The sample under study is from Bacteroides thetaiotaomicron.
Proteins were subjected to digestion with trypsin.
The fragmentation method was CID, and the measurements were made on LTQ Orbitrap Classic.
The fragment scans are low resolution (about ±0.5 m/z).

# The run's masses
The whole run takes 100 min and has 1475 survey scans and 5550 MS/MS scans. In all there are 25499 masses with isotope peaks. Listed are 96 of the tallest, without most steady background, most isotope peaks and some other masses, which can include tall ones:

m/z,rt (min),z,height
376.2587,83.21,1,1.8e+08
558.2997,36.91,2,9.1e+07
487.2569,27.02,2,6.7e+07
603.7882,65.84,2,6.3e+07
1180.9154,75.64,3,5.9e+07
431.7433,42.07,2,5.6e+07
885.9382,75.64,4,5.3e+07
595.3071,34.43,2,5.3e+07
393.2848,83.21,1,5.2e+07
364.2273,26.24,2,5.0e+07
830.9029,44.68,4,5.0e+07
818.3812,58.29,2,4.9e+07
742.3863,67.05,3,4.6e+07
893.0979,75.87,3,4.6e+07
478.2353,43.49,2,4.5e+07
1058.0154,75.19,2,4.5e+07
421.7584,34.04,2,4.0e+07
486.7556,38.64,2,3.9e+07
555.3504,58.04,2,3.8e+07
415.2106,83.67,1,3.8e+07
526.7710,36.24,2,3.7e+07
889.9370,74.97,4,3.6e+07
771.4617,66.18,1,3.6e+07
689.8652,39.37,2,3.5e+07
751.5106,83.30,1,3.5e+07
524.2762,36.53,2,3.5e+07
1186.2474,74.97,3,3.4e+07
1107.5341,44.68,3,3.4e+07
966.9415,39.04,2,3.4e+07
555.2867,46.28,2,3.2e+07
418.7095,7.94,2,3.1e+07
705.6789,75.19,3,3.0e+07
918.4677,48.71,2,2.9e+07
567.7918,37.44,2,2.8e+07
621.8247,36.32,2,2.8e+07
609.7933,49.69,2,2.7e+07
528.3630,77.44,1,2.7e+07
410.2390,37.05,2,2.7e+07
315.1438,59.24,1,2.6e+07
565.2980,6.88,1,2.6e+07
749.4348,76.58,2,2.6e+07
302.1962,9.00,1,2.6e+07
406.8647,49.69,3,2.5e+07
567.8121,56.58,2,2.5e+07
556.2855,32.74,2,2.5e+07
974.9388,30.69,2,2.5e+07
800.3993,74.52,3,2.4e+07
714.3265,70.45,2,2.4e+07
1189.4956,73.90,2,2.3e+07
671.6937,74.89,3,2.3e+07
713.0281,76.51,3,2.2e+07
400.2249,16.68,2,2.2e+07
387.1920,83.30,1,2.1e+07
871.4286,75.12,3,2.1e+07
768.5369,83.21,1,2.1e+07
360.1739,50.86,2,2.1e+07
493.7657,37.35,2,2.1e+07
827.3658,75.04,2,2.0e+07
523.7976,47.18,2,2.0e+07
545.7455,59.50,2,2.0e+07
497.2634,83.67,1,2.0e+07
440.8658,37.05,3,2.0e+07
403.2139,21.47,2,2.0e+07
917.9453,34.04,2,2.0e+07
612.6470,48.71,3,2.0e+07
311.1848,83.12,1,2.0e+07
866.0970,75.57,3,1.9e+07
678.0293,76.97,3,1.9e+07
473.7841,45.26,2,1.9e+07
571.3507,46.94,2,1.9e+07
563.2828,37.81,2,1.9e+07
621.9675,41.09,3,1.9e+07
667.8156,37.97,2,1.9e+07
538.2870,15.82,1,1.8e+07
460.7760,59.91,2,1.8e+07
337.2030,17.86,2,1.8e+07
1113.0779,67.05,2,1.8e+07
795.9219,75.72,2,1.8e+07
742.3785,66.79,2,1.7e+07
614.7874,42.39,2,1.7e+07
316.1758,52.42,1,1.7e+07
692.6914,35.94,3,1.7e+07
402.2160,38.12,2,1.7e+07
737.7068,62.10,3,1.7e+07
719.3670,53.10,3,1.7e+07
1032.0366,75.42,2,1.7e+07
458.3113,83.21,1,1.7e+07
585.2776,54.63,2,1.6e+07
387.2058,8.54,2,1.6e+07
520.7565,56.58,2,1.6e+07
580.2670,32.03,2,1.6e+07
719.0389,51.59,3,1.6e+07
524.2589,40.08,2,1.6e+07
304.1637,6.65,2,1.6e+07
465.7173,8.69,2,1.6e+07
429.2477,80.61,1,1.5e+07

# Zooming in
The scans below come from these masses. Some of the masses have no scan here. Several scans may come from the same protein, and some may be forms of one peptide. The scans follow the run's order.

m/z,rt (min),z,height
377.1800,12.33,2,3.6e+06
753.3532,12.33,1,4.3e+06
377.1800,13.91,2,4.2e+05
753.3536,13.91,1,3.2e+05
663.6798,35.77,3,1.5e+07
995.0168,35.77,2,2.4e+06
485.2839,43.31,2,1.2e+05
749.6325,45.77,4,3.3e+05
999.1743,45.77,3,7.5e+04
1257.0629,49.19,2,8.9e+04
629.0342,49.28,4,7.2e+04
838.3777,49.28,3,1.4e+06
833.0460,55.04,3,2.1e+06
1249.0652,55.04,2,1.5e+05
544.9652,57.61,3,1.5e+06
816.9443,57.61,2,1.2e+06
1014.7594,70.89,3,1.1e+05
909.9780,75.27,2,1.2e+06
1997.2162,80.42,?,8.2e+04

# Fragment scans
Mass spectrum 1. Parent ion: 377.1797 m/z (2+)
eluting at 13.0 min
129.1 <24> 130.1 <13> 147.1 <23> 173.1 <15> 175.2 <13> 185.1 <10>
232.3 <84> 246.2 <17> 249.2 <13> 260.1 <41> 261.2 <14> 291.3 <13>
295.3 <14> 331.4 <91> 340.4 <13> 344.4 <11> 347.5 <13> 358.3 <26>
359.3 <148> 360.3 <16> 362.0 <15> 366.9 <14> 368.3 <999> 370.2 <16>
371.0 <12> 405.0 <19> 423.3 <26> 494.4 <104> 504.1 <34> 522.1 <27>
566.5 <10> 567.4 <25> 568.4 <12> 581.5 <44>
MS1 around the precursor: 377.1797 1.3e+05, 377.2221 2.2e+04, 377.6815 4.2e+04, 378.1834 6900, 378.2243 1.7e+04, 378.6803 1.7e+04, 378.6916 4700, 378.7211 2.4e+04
Interpretation: DGSYVGR (0.98)
Explained peaks: y2+ (232.3); b3+ (260.1); y3+ (331.4); precursor-H2O++ (368.3); b4+ (423.3); y4+ (494.4); y5+ (581.5)

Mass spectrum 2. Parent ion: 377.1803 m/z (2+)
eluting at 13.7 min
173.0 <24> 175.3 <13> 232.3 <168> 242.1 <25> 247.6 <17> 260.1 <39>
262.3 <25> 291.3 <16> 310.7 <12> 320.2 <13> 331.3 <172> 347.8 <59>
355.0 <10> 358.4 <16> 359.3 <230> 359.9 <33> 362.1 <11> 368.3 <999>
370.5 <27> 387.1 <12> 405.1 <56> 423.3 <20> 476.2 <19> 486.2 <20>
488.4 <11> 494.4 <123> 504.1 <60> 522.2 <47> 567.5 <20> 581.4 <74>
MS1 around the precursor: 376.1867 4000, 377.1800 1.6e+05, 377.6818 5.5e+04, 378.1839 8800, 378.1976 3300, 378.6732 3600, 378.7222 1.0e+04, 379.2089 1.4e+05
Same precursor as scan 1. Recurring here: scan 1's b3+, b4+, y2+, y3+, y4+ and y5+.
Interpretation: DGSYVGR (0.99)
Explained peaks: y2+ (232.3); b3-H2O+ (242.1); b3+ (260.1); y3+ (331.3); precursor-H2O++ (368.3); b4+ (423.3); y4+ (494.4); b5+ (522.2); y5+ (581.4)

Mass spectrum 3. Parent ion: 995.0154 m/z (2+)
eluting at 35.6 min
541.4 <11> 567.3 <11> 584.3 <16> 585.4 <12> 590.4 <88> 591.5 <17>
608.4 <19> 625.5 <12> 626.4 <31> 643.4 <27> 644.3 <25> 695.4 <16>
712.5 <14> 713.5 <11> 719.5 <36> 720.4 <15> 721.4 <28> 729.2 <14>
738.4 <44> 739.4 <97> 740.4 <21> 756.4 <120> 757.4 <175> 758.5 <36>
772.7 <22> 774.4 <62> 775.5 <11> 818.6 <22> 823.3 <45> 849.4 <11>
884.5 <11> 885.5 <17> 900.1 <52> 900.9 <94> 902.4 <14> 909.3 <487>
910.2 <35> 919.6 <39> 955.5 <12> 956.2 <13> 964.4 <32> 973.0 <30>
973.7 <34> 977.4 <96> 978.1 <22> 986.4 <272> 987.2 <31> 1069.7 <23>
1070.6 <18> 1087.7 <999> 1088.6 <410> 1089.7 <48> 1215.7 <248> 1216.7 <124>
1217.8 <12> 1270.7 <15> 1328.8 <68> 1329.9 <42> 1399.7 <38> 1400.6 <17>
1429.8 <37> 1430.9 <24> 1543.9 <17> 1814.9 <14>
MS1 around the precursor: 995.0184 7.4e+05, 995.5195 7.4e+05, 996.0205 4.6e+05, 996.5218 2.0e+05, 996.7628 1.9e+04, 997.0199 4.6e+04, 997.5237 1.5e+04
Interpretation: GDTATNTLKPATVESGATVR (0.99)
Explained peaks: y6+ (590.4); y6+ 13C (591.5); b7-H2O+ (643.4); y7+ (719.5); y7+ 13C (720.4); b8-H2O+ (756.4); b8-NH3+ (757.4); b8-NH3+ 13C (758.5); b8+ (774.4); b8+ 13C (775.5); y8+ (818.6); y16++ (823.3); b9-H2O+ (884.5); b9-NH3+ (885.5); y18-H2O++ (900.1); y18++ (909.3); y9+ (919.6); y10-NH3+ (973.7); precursor-H2O++ (986.4); y11-H2O+ (1069.7); y11+ (1087.7); y11+ 13C (1088.6); y12+ (1215.7); y12+ 13C (1216.7); b13+ (1270.7); y13+ (1328.8); y13+ 13C (1329.9); b14+ (1399.7); b14+ 13C (1400.6); y14+ (1429.8); y14+ 13C (1430.9)

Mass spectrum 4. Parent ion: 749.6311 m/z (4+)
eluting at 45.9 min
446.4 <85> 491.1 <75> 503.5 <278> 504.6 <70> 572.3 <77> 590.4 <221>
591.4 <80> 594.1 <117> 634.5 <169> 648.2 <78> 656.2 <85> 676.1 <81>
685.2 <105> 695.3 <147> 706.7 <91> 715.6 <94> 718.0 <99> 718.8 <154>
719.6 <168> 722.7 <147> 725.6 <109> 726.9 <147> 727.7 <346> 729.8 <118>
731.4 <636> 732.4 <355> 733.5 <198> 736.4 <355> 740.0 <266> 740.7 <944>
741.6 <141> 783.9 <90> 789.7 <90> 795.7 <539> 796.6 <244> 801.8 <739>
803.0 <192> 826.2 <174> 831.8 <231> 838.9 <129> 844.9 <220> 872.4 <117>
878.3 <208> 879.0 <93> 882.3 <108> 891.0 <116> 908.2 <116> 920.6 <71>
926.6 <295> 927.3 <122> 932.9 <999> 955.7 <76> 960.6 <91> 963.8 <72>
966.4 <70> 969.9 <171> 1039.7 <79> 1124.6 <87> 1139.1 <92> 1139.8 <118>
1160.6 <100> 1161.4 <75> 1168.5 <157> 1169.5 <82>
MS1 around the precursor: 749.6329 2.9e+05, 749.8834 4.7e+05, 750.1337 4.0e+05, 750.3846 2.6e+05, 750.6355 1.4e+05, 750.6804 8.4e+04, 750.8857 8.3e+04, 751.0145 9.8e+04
Interpretation: VTYTEPGMKGDTATNTLKPATVESGATVR (0.99)
Explained peaks: y4+ (446.4); y5+ (503.5); y5+ 13C (504.6); y6+ (590.4); y6+ 13C (591.4); y21+++ or y14-H2O++ (706.7); y14++ (715.6); y7+ (719.6); b14++ or b21+++ (726.9); b15++ (783.9); y24+++ (801.8); b17++ (891.0); y27+++ (932.9); y22++ (1124.6)

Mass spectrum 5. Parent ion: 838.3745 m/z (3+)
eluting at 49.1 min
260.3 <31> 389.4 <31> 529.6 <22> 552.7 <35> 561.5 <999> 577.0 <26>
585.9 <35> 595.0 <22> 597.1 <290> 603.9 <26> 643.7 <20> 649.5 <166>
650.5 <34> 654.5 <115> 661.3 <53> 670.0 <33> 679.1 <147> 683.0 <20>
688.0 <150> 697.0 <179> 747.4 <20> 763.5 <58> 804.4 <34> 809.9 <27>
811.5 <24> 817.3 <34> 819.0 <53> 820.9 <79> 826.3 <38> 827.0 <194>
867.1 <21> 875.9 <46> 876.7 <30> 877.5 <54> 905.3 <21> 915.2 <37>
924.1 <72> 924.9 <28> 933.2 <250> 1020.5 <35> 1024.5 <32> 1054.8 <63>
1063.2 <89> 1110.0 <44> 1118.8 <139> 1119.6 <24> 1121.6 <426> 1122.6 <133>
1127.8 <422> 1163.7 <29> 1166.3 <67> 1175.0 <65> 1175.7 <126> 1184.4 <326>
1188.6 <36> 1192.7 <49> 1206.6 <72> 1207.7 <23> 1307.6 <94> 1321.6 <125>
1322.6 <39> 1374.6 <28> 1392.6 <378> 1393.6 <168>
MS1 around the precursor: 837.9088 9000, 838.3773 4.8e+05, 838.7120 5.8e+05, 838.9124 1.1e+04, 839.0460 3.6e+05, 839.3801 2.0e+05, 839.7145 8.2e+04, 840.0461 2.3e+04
Interpretation: STTDYHVTDSVDAPM(+15.99)NNPYELK (0.99)
Explained peaks: y2+ (260.3); y9++ (561.5); y10++ (597.1); b11++ (603.9); y5+ (649.5); y5+ 13C (650.5); y11++ (654.5); b12++ (661.3); b13-H2O++ (688.0); b13++ (697.0); y13++ (747.4); y6+ (763.5); b7+ (804.4); b15++ (819.0); b16++ (875.9); y7+ (877.5); b17++ (933.2); b9+ (1020.5); y8+ (1024.5); b19++ (1063.2); b20-H2O++ (1118.8); y9+ (1121.6); y9+ 13C (1122.6); b20++ (1127.8); b21-H2O++ (1175.0); b21++ (1184.4); b11-H2O+ (1188.6); y10+ (1192.7); b11+ (1206.6); b11+ 13C (1207.7); y11+ (1307.6); b12+ (1321.6); b12+ 13C (1322.6); b13-H2O+ (1374.6); b13+ (1392.6); b13+ 13C (1393.6)

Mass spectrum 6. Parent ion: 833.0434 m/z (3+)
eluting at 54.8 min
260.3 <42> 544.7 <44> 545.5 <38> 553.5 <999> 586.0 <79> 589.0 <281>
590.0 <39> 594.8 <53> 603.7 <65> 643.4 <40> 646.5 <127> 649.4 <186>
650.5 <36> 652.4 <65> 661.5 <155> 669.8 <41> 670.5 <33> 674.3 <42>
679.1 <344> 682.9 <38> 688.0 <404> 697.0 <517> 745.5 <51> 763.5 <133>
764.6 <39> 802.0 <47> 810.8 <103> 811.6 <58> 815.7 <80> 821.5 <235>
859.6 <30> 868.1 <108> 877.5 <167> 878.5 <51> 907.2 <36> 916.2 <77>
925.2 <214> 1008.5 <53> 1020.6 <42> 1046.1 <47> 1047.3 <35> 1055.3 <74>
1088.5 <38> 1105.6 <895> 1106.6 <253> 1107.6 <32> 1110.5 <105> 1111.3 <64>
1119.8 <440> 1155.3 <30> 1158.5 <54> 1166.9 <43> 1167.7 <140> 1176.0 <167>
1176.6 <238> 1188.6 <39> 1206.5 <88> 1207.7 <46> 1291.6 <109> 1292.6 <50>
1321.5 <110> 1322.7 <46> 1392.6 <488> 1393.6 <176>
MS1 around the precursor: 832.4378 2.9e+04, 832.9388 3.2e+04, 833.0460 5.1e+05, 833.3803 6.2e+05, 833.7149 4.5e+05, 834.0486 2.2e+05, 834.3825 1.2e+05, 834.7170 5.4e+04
Relative to scan 5, this peptide measures about 15.99 Da lighter. The peaks in common include scan 5's b12+, b12++, b13+, b13++, y2+, y5+, y6+ and y7+. Shifted by that mass, divided by the ion's charge: that scan's b15++ to 810.8, b16++ to 868.1, b17++ to 925.2, b20++ to 1119.8, b21++ to 1176.0.
Interpretation: STTDYHVTDSVDAPMNNPYELK (0.99)
Explained peaks: y2+ (260.3); y9++ (553.5); y10++ (589.0); b11-H2O++ (594.8); b11++ (603.7); y11++ (646.5); y5+ (649.4); y5+ 13C (650.5); b12-H2O++ (652.4); b12++ (661.5); b13-H2O++ (688.0); b13++ (697.0); y6+ (763.5); y6+ 13C (764.6); b15++ (810.8); b16++ (868.1); y7+ (877.5); y7+ 13C (878.5); b17++ (925.2); y8+ (1008.5); b9+ (1020.6); y9-NH3+ (1088.5); y9+ (1105.6); y9+ 13C (1106.6); b20-H2O++ (1110.5); b20++ (1119.8); y20++ (1155.3); y10-H2O+ (1158.5); b21++ (1176.0); y10+ (1176.6); b11-H2O+ (1188.6); b11+ (1206.5); y11+ (1291.6); y11+ 13C (1292.6); b12+ (1321.5); b12+ 13C (1322.7); b13+ (1392.6); b13+ 13C (1393.6)

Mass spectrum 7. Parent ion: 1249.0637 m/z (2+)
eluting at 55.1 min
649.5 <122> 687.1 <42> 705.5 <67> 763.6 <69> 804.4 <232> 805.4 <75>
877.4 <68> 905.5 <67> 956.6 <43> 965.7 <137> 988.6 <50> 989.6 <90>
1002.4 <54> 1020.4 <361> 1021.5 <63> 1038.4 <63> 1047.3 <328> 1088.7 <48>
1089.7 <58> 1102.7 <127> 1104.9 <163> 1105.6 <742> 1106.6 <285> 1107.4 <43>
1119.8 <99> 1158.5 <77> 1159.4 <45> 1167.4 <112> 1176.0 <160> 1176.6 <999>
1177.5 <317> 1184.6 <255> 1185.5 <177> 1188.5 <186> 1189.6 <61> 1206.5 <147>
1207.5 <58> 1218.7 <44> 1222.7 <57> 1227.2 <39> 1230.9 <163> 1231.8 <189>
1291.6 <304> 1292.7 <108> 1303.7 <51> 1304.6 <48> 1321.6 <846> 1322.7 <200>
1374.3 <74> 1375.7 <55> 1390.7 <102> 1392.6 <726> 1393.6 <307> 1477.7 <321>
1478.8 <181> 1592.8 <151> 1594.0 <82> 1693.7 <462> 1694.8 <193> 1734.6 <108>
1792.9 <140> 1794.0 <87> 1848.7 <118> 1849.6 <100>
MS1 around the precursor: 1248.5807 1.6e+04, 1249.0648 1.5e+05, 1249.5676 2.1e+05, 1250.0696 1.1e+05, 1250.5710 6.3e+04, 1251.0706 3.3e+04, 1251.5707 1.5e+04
The same neutral mass as scan 6, at another charge and at about the same time. Shared peaks include scan 6's b12+, b13+, b21++, y5+, y6+, y9+, y10+ and y11+.
Interpretation: STTDYHVTDSVDAPMNNPYELK (0.99)
Explained peaks: y5+ (649.5); b6+ (705.5); y6+ (763.6); b7+ (804.4); b7+ 13C (805.4); b8+ (905.5); y17-H2O++ (956.6); y17++ (965.7); b9-H2O+ (1002.4); b9+ (1020.4); b9+ 13C (1021.5); y18++ (1047.3); y9+ (1105.6); y9+ 13C (1106.6); y10-H2O+ (1158.5); y10-H2O+ 13C (1159.4); b21++ (1176.0); y10+ (1176.6); y10+ 13C (1177.5); b11-H2O+ (1188.5); b11-H2O+ 13C (1189.6); b11+ (1206.5); b11+ 13C (1207.5); y11+ (1291.6); y11+ 13C (1292.7); b12-H2O+ (1303.7); b12-H2O+ 13C (1304.6); b12+ (1321.6); b12+ 13C (1322.7); y12+ (1390.7); b13+ (1392.6); b13+ 13C (1393.6); y13+ (1477.7); y13+ 13C (1478.8); y14+ (1592.8); y14+ 13C (1594.0); y15+ (1693.7); y15+ 13C (1694.8); b16+ (1734.6); y16+ (1792.9); y16+ 13C (1794.0); b17+ (1848.7); b17+ 13C (1849.6)

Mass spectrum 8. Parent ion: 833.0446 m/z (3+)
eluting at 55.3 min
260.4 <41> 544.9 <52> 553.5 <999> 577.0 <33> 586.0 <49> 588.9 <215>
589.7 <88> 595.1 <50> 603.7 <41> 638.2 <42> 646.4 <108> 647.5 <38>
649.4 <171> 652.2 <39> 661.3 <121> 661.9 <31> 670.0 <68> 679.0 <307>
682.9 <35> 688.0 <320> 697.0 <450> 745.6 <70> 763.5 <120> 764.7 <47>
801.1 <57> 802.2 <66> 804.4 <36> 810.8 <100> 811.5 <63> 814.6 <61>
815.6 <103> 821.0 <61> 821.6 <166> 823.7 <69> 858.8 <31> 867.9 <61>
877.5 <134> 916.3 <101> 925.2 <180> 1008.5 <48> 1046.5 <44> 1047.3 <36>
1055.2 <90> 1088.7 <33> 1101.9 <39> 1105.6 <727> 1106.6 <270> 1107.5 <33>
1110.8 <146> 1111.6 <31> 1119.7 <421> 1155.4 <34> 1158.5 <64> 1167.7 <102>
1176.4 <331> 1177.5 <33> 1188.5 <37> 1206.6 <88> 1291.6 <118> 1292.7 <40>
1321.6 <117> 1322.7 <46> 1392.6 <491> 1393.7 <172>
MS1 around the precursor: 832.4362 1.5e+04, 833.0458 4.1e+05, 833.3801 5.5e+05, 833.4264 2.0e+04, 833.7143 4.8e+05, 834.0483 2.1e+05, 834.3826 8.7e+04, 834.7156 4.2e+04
Same neutral mass as scan 7, at another charge and at about the same time. The peaks in common include scan 7's b11+, b12+, b13+, b21++, y5+, y6+, y9+ and y11+.
Interpretation: STTDYHVTDSVDAPMNNPYELK (0.99)
Explained peaks: y2+ (260.4); y9++ (553.5); y10++ (588.9); y11++ (646.4); y5+ (649.4); b12++ (661.3); b13-H2O++ (688.0); b13++ (697.0); y6+ (763.5); y6+ 13C (764.7); b7+ (804.4); b15++ (810.8); b16-H2O++ (858.8); b16++ (867.9); y7+ (877.5); b17++ (925.2); y8+ (1008.5); b19++ (1055.2); y9+ (1105.6); y9+ 13C (1106.6); b10+ (1107.5); b20-H2O++ or b20-NH3++ (1110.8); b20++ (1119.7); y10-H2O+ (1158.5); b21++ (1176.4); b11+ (1206.6); y11+ (1291.6); y11+ 13C (1292.7); b12+ (1321.6); b12+ 13C (1322.7); b13+ (1392.6); b13+ 13C (1393.7)

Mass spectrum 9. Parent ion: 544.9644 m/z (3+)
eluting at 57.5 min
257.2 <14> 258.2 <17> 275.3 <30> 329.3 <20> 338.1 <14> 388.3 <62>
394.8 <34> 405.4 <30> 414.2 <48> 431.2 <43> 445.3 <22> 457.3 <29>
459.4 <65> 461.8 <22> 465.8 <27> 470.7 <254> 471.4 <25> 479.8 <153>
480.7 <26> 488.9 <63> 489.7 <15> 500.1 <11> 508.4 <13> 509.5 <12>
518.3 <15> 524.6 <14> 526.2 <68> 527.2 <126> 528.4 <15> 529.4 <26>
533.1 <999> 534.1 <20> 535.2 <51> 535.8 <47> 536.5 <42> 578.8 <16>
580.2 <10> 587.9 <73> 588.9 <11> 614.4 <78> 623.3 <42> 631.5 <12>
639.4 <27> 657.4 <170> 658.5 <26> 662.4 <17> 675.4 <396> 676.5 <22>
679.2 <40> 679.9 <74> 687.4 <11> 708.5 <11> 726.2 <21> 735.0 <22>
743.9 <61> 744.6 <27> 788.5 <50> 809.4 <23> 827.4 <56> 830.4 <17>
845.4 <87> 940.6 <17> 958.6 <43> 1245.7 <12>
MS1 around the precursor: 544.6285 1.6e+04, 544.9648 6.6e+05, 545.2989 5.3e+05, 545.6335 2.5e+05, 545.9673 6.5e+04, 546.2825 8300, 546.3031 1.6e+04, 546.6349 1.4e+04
Interpretation: LSQQSLSTIESAIQK (0.99)
Explained peaks: y2+ (275.3); y3+ (388.3); y7++ (394.8); y8++ (445.3); b4+ (457.3); y4+ (459.4); b9-H2O++ (470.7); b9++ or y9-H2O++ (479.8); y9++ (488.9); b5-H2O+ (526.2); b5-NH3+ (527.2); b5-NH3+ 13C (528.4); y5-NH3+ (529.4); b11++ (587.9); b12-H2O++ (614.4); b12++ (623.3); b6-H2O+ (639.4); b6+ (657.4); b6+ 13C (658.5); y6+ (675.4); y6+ 13C (676.5); b13++ (679.9); b14-H2O++ (735.0); b14++ (743.9); y7+ (788.5); b8+ (845.4); b9+ (958.6); b12+ (1245.7)

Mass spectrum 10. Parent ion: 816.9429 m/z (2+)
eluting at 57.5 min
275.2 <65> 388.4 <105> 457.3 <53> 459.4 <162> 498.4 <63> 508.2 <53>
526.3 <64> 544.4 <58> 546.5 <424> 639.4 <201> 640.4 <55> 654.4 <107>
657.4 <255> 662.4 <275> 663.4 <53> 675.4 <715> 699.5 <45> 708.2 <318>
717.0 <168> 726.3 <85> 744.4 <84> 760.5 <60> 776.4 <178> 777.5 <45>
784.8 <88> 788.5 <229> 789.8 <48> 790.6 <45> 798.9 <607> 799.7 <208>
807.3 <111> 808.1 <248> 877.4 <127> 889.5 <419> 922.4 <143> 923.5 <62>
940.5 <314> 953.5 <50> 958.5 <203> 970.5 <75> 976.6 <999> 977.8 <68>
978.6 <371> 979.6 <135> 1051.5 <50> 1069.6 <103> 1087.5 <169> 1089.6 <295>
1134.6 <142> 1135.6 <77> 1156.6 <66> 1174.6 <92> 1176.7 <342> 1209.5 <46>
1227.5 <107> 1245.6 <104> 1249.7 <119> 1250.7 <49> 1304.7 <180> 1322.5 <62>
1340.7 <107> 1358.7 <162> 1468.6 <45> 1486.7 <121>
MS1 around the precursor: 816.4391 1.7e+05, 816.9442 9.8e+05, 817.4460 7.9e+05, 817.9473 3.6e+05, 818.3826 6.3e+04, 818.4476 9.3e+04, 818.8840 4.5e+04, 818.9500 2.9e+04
The same neutral mass as scan 9, in a different charge state and at about the same time. The peaks in common include scan 9's b6+, b9+, b12+, y2+, y3+, y4+, y6+ and y7+.
Interpretation: LSQQSLSTIESAIQK (0.99)
Explained peaks: y2+ (275.2); y3+ (388.4); b4+ (457.3); y4+ (459.4); b5-H2O+ (526.3); b5+ (544.4); y5+ (546.5); b6-H2O+ (639.4); b6+ (657.4); y6+ (675.4); y13++ (717.0); b7-H2O+ (726.3); b7+ (744.4); y14++ (760.5); y7+ (788.5); precursor-H2O++ (808.1); y8+ (889.5); b9-H2O+ (940.5); b9+ (958.5); y9+ (976.6); b10-H2O+ (1069.6); b10+ (1087.5); y10+ (1089.6); b11-H2O+ (1156.6); b11+ (1174.6); y11+ (1176.7); b12+ (1245.6); y12+ (1304.7); b13-H2O+ (1340.7); b13+ (1358.7); b14+ (1486.7)

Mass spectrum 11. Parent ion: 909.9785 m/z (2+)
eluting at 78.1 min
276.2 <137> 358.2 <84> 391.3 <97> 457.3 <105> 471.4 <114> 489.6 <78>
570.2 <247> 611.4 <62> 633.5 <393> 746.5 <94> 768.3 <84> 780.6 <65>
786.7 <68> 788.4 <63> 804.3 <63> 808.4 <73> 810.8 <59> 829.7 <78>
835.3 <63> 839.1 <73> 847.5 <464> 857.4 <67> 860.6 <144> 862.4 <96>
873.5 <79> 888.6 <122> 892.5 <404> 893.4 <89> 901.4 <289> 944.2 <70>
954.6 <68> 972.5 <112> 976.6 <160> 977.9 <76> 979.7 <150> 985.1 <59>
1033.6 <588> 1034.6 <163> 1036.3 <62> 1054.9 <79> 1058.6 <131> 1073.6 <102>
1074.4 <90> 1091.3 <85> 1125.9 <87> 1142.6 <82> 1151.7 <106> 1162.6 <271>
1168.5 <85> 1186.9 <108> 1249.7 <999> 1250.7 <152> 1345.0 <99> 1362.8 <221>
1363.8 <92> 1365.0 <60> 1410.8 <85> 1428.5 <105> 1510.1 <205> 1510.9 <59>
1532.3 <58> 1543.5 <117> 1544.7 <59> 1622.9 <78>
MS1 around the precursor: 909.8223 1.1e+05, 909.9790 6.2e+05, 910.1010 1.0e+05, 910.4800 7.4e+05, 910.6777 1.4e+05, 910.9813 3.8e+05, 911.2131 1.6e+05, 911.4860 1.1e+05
Interpretation: VPLFISEGETIEIDTR (0.99)
Explained peaks: y2+ (276.2); y3+ (391.3); b4+ (457.3); b5+ (570.2); y5+ (633.5); y6+ (746.5); b7-H2O+ (768.3); b7+ (786.7); y7+ (847.5); y15++ (860.6); b9-H2O+ (954.6); b9+ (972.5); y8+ (976.6); y9+ (1033.6); y9+ 13C (1034.6); b10+ (1073.6); y10+ (1162.6); b11+ (1186.9); y11+ (1249.7); y11+ 13C (1250.7); y12+ (1362.8); y12+ 13C (1363.8); b13-H2O+ (1410.8); y14+ (1622.9)

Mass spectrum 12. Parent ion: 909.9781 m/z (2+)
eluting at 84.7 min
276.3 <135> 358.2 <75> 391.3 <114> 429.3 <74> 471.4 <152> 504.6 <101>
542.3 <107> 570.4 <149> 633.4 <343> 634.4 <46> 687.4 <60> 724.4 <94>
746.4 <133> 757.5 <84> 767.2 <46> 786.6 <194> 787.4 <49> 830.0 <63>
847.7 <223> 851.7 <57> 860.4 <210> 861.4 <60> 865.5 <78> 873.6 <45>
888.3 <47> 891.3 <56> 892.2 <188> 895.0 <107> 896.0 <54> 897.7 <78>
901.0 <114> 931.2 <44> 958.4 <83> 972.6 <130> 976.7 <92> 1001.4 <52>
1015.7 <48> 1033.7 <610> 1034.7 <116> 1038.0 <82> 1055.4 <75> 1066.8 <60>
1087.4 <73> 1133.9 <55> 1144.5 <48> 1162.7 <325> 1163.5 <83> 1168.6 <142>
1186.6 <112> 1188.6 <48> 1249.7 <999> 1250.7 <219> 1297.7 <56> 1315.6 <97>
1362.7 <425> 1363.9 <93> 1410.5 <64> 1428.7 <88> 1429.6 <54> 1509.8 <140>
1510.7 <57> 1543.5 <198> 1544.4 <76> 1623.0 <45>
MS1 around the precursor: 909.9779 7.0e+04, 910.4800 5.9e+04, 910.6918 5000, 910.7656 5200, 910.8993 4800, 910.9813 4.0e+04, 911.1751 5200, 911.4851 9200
The same precursor as scan 11, but 7 min later. Shared peaks include that scan's y7+, y8+, y9+, y10+, y11+, y12+, y14+ and y15++.
Interpretation: VPLFISEGETIEIDTR (0.99)
Explained peaks: y2+ (276.3); y3+ (391.3); a4+ (429.3); y4+ (504.6); a5+ (542.3); b5+ (570.4); y5+ (633.4); y5+ 13C (634.4); y6+ (746.4); b7+ (786.6); b7+ 13C (787.4); y7+ (847.7); y15-H2O++ (851.7); y15++ (860.4); precursor-H2O++ (901.0); y8-H2O+ (958.4); b9+ (972.6); y8+ (976.7); y9-H2O+ (1015.7); y9+ (1033.7); y9+ 13C (1034.7); y10-H2O+ (1144.5); y10+ (1162.7); y10+ 13C (1163.5); b11-H2O+ (1168.6); b11+ (1186.6); y11+ (1249.7); y11+ 13C (1250.7); b12-H2O+ (1297.7); b12+ (1315.6); y12+ (1362.7); y12+ 13C (1363.9); b13+ (1428.7); b13+ 13C (1429.6); y13+ (1509.8); y13+ 13C (1510.7); y14+ (1623.0)

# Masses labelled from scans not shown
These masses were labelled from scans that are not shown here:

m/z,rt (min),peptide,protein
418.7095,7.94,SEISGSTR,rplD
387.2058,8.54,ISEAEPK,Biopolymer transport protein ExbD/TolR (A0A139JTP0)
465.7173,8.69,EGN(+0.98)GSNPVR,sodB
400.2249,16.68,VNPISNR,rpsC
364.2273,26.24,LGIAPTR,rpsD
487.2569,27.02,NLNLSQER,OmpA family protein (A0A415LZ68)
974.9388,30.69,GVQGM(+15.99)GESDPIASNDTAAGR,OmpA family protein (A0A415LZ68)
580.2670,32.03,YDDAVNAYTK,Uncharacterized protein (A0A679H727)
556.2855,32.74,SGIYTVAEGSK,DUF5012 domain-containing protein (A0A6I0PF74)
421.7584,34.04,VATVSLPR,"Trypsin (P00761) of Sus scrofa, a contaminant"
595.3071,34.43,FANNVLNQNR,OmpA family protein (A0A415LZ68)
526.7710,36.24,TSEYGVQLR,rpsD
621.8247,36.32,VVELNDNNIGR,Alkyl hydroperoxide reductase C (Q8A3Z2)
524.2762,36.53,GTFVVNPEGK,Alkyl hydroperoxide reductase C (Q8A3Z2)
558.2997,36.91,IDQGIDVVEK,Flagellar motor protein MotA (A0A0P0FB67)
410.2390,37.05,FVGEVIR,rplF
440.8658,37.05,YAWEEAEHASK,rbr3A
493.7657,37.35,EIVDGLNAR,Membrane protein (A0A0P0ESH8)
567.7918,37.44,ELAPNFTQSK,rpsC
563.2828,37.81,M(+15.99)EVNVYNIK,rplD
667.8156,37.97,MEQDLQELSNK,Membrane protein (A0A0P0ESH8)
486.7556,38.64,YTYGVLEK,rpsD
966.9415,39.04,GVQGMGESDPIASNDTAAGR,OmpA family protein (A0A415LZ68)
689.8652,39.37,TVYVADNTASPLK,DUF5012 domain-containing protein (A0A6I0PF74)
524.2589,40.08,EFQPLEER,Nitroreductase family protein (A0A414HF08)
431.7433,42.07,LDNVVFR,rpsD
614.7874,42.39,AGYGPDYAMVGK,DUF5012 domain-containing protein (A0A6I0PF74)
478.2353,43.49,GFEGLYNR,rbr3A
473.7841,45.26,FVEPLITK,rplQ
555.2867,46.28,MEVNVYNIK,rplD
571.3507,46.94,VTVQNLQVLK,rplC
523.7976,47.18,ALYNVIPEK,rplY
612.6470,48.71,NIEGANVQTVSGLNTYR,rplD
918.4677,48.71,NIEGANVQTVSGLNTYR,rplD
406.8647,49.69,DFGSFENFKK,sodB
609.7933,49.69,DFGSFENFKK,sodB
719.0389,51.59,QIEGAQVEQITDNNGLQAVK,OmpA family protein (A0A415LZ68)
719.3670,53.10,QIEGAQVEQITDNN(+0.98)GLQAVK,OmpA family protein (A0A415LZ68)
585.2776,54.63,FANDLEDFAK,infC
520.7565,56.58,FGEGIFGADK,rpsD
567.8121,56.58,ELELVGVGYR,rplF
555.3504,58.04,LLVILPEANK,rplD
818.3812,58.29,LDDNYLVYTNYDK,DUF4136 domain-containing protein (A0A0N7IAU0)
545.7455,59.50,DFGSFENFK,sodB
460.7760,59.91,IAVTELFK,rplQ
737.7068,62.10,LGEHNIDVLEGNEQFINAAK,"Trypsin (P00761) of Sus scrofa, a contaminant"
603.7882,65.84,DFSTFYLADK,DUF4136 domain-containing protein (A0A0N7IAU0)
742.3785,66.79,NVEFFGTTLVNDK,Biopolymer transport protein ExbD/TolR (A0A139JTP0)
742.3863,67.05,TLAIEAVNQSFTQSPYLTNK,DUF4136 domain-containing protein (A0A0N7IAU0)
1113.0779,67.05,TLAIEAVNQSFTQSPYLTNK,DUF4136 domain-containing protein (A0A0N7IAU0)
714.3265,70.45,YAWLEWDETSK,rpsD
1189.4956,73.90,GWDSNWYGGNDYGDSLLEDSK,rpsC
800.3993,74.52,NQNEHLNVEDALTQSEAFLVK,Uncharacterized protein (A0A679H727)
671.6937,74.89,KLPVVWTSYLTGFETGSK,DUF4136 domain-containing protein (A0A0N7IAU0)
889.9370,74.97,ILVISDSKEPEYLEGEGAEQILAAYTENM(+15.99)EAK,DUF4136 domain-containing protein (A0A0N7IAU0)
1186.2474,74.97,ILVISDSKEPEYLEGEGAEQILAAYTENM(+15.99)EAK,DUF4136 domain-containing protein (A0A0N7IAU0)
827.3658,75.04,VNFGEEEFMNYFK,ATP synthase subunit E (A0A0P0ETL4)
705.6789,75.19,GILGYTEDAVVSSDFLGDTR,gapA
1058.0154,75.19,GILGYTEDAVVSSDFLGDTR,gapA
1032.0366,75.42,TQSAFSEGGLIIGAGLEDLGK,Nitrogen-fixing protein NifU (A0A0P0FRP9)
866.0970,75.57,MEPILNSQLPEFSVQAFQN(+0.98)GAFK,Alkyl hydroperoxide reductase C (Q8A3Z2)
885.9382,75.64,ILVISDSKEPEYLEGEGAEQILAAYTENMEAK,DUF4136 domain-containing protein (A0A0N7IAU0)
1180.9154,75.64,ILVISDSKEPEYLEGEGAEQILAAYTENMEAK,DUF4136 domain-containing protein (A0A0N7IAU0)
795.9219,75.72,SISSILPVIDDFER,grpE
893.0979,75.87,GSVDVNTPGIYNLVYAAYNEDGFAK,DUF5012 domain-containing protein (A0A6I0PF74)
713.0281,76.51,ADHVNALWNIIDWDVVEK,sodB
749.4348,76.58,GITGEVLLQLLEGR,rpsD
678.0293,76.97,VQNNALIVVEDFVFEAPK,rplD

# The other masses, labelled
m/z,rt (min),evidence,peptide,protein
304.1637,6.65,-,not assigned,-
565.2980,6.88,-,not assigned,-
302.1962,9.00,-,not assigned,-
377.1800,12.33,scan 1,DGSYVGR,efp
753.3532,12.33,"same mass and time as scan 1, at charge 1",DGSYVGR,efp
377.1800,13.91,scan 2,DGSYVGR,efp
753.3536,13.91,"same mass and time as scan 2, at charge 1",DGSYVGR,efp
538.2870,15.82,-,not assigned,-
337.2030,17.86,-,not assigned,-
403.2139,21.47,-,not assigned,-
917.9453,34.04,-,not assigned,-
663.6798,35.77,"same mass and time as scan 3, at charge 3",GDTATNTLKPATVESGATVR,efp
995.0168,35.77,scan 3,GDTATNTLKPATVESGATVR,efp
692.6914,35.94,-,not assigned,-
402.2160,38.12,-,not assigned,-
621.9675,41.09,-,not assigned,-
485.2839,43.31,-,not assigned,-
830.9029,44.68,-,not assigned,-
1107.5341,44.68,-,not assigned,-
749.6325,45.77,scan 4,VTYTEPGMKGDTATNTLKPATVESGATVR,efp
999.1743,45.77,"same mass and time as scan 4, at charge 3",VTYTEPGMKGDTATNTLKPATVESGATVR,efp
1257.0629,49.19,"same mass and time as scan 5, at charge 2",STTDYHVTDSVDAPM(+15.99)NNPYELK,DUF4254 domain-containing protein (A0A139KS26)
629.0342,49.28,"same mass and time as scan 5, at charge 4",STTDYHVTDSVDAPM(+15.99)NNPYELK,DUF4254 domain-containing protein (A0A139KS26)
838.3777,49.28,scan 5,STTDYHVTDSVDAPM(+15.99)NNPYELK,DUF4254 domain-containing protein (A0A139KS26)
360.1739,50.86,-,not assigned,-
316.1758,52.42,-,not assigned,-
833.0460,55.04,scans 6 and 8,STTDYHVTDSVDAPMNNPYELK,DUF4254 domain-containing protein (A0A139KS26)
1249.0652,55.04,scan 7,STTDYHVTDSVDAPMNNPYELK,DUF4254 domain-containing protein (A0A139KS26)
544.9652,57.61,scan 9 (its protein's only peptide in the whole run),LSQQSLSTIESAIQK,Uncharacterized protein (A0A415M3B9) (rests on one peptide)
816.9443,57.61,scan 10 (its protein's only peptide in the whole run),LSQQSLSTIESAIQK,Uncharacterized protein (A0A415M3B9) (rests on one peptide)
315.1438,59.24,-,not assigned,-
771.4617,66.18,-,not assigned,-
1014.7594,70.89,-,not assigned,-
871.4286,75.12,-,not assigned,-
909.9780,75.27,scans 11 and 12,VPLFISEGETIEIDTR,efp
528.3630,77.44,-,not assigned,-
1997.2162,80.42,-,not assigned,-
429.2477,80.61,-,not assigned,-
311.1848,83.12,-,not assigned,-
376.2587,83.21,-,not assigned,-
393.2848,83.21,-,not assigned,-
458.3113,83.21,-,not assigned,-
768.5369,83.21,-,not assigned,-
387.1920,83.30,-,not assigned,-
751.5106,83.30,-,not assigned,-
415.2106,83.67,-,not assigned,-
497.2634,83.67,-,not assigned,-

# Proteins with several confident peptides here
- Scans 1, 2, 3, 4, 11 and 12: 4 peptides of Elongation factor P (efp, Q8A1F7). These scans cover residues 134-185 of its 188 residues.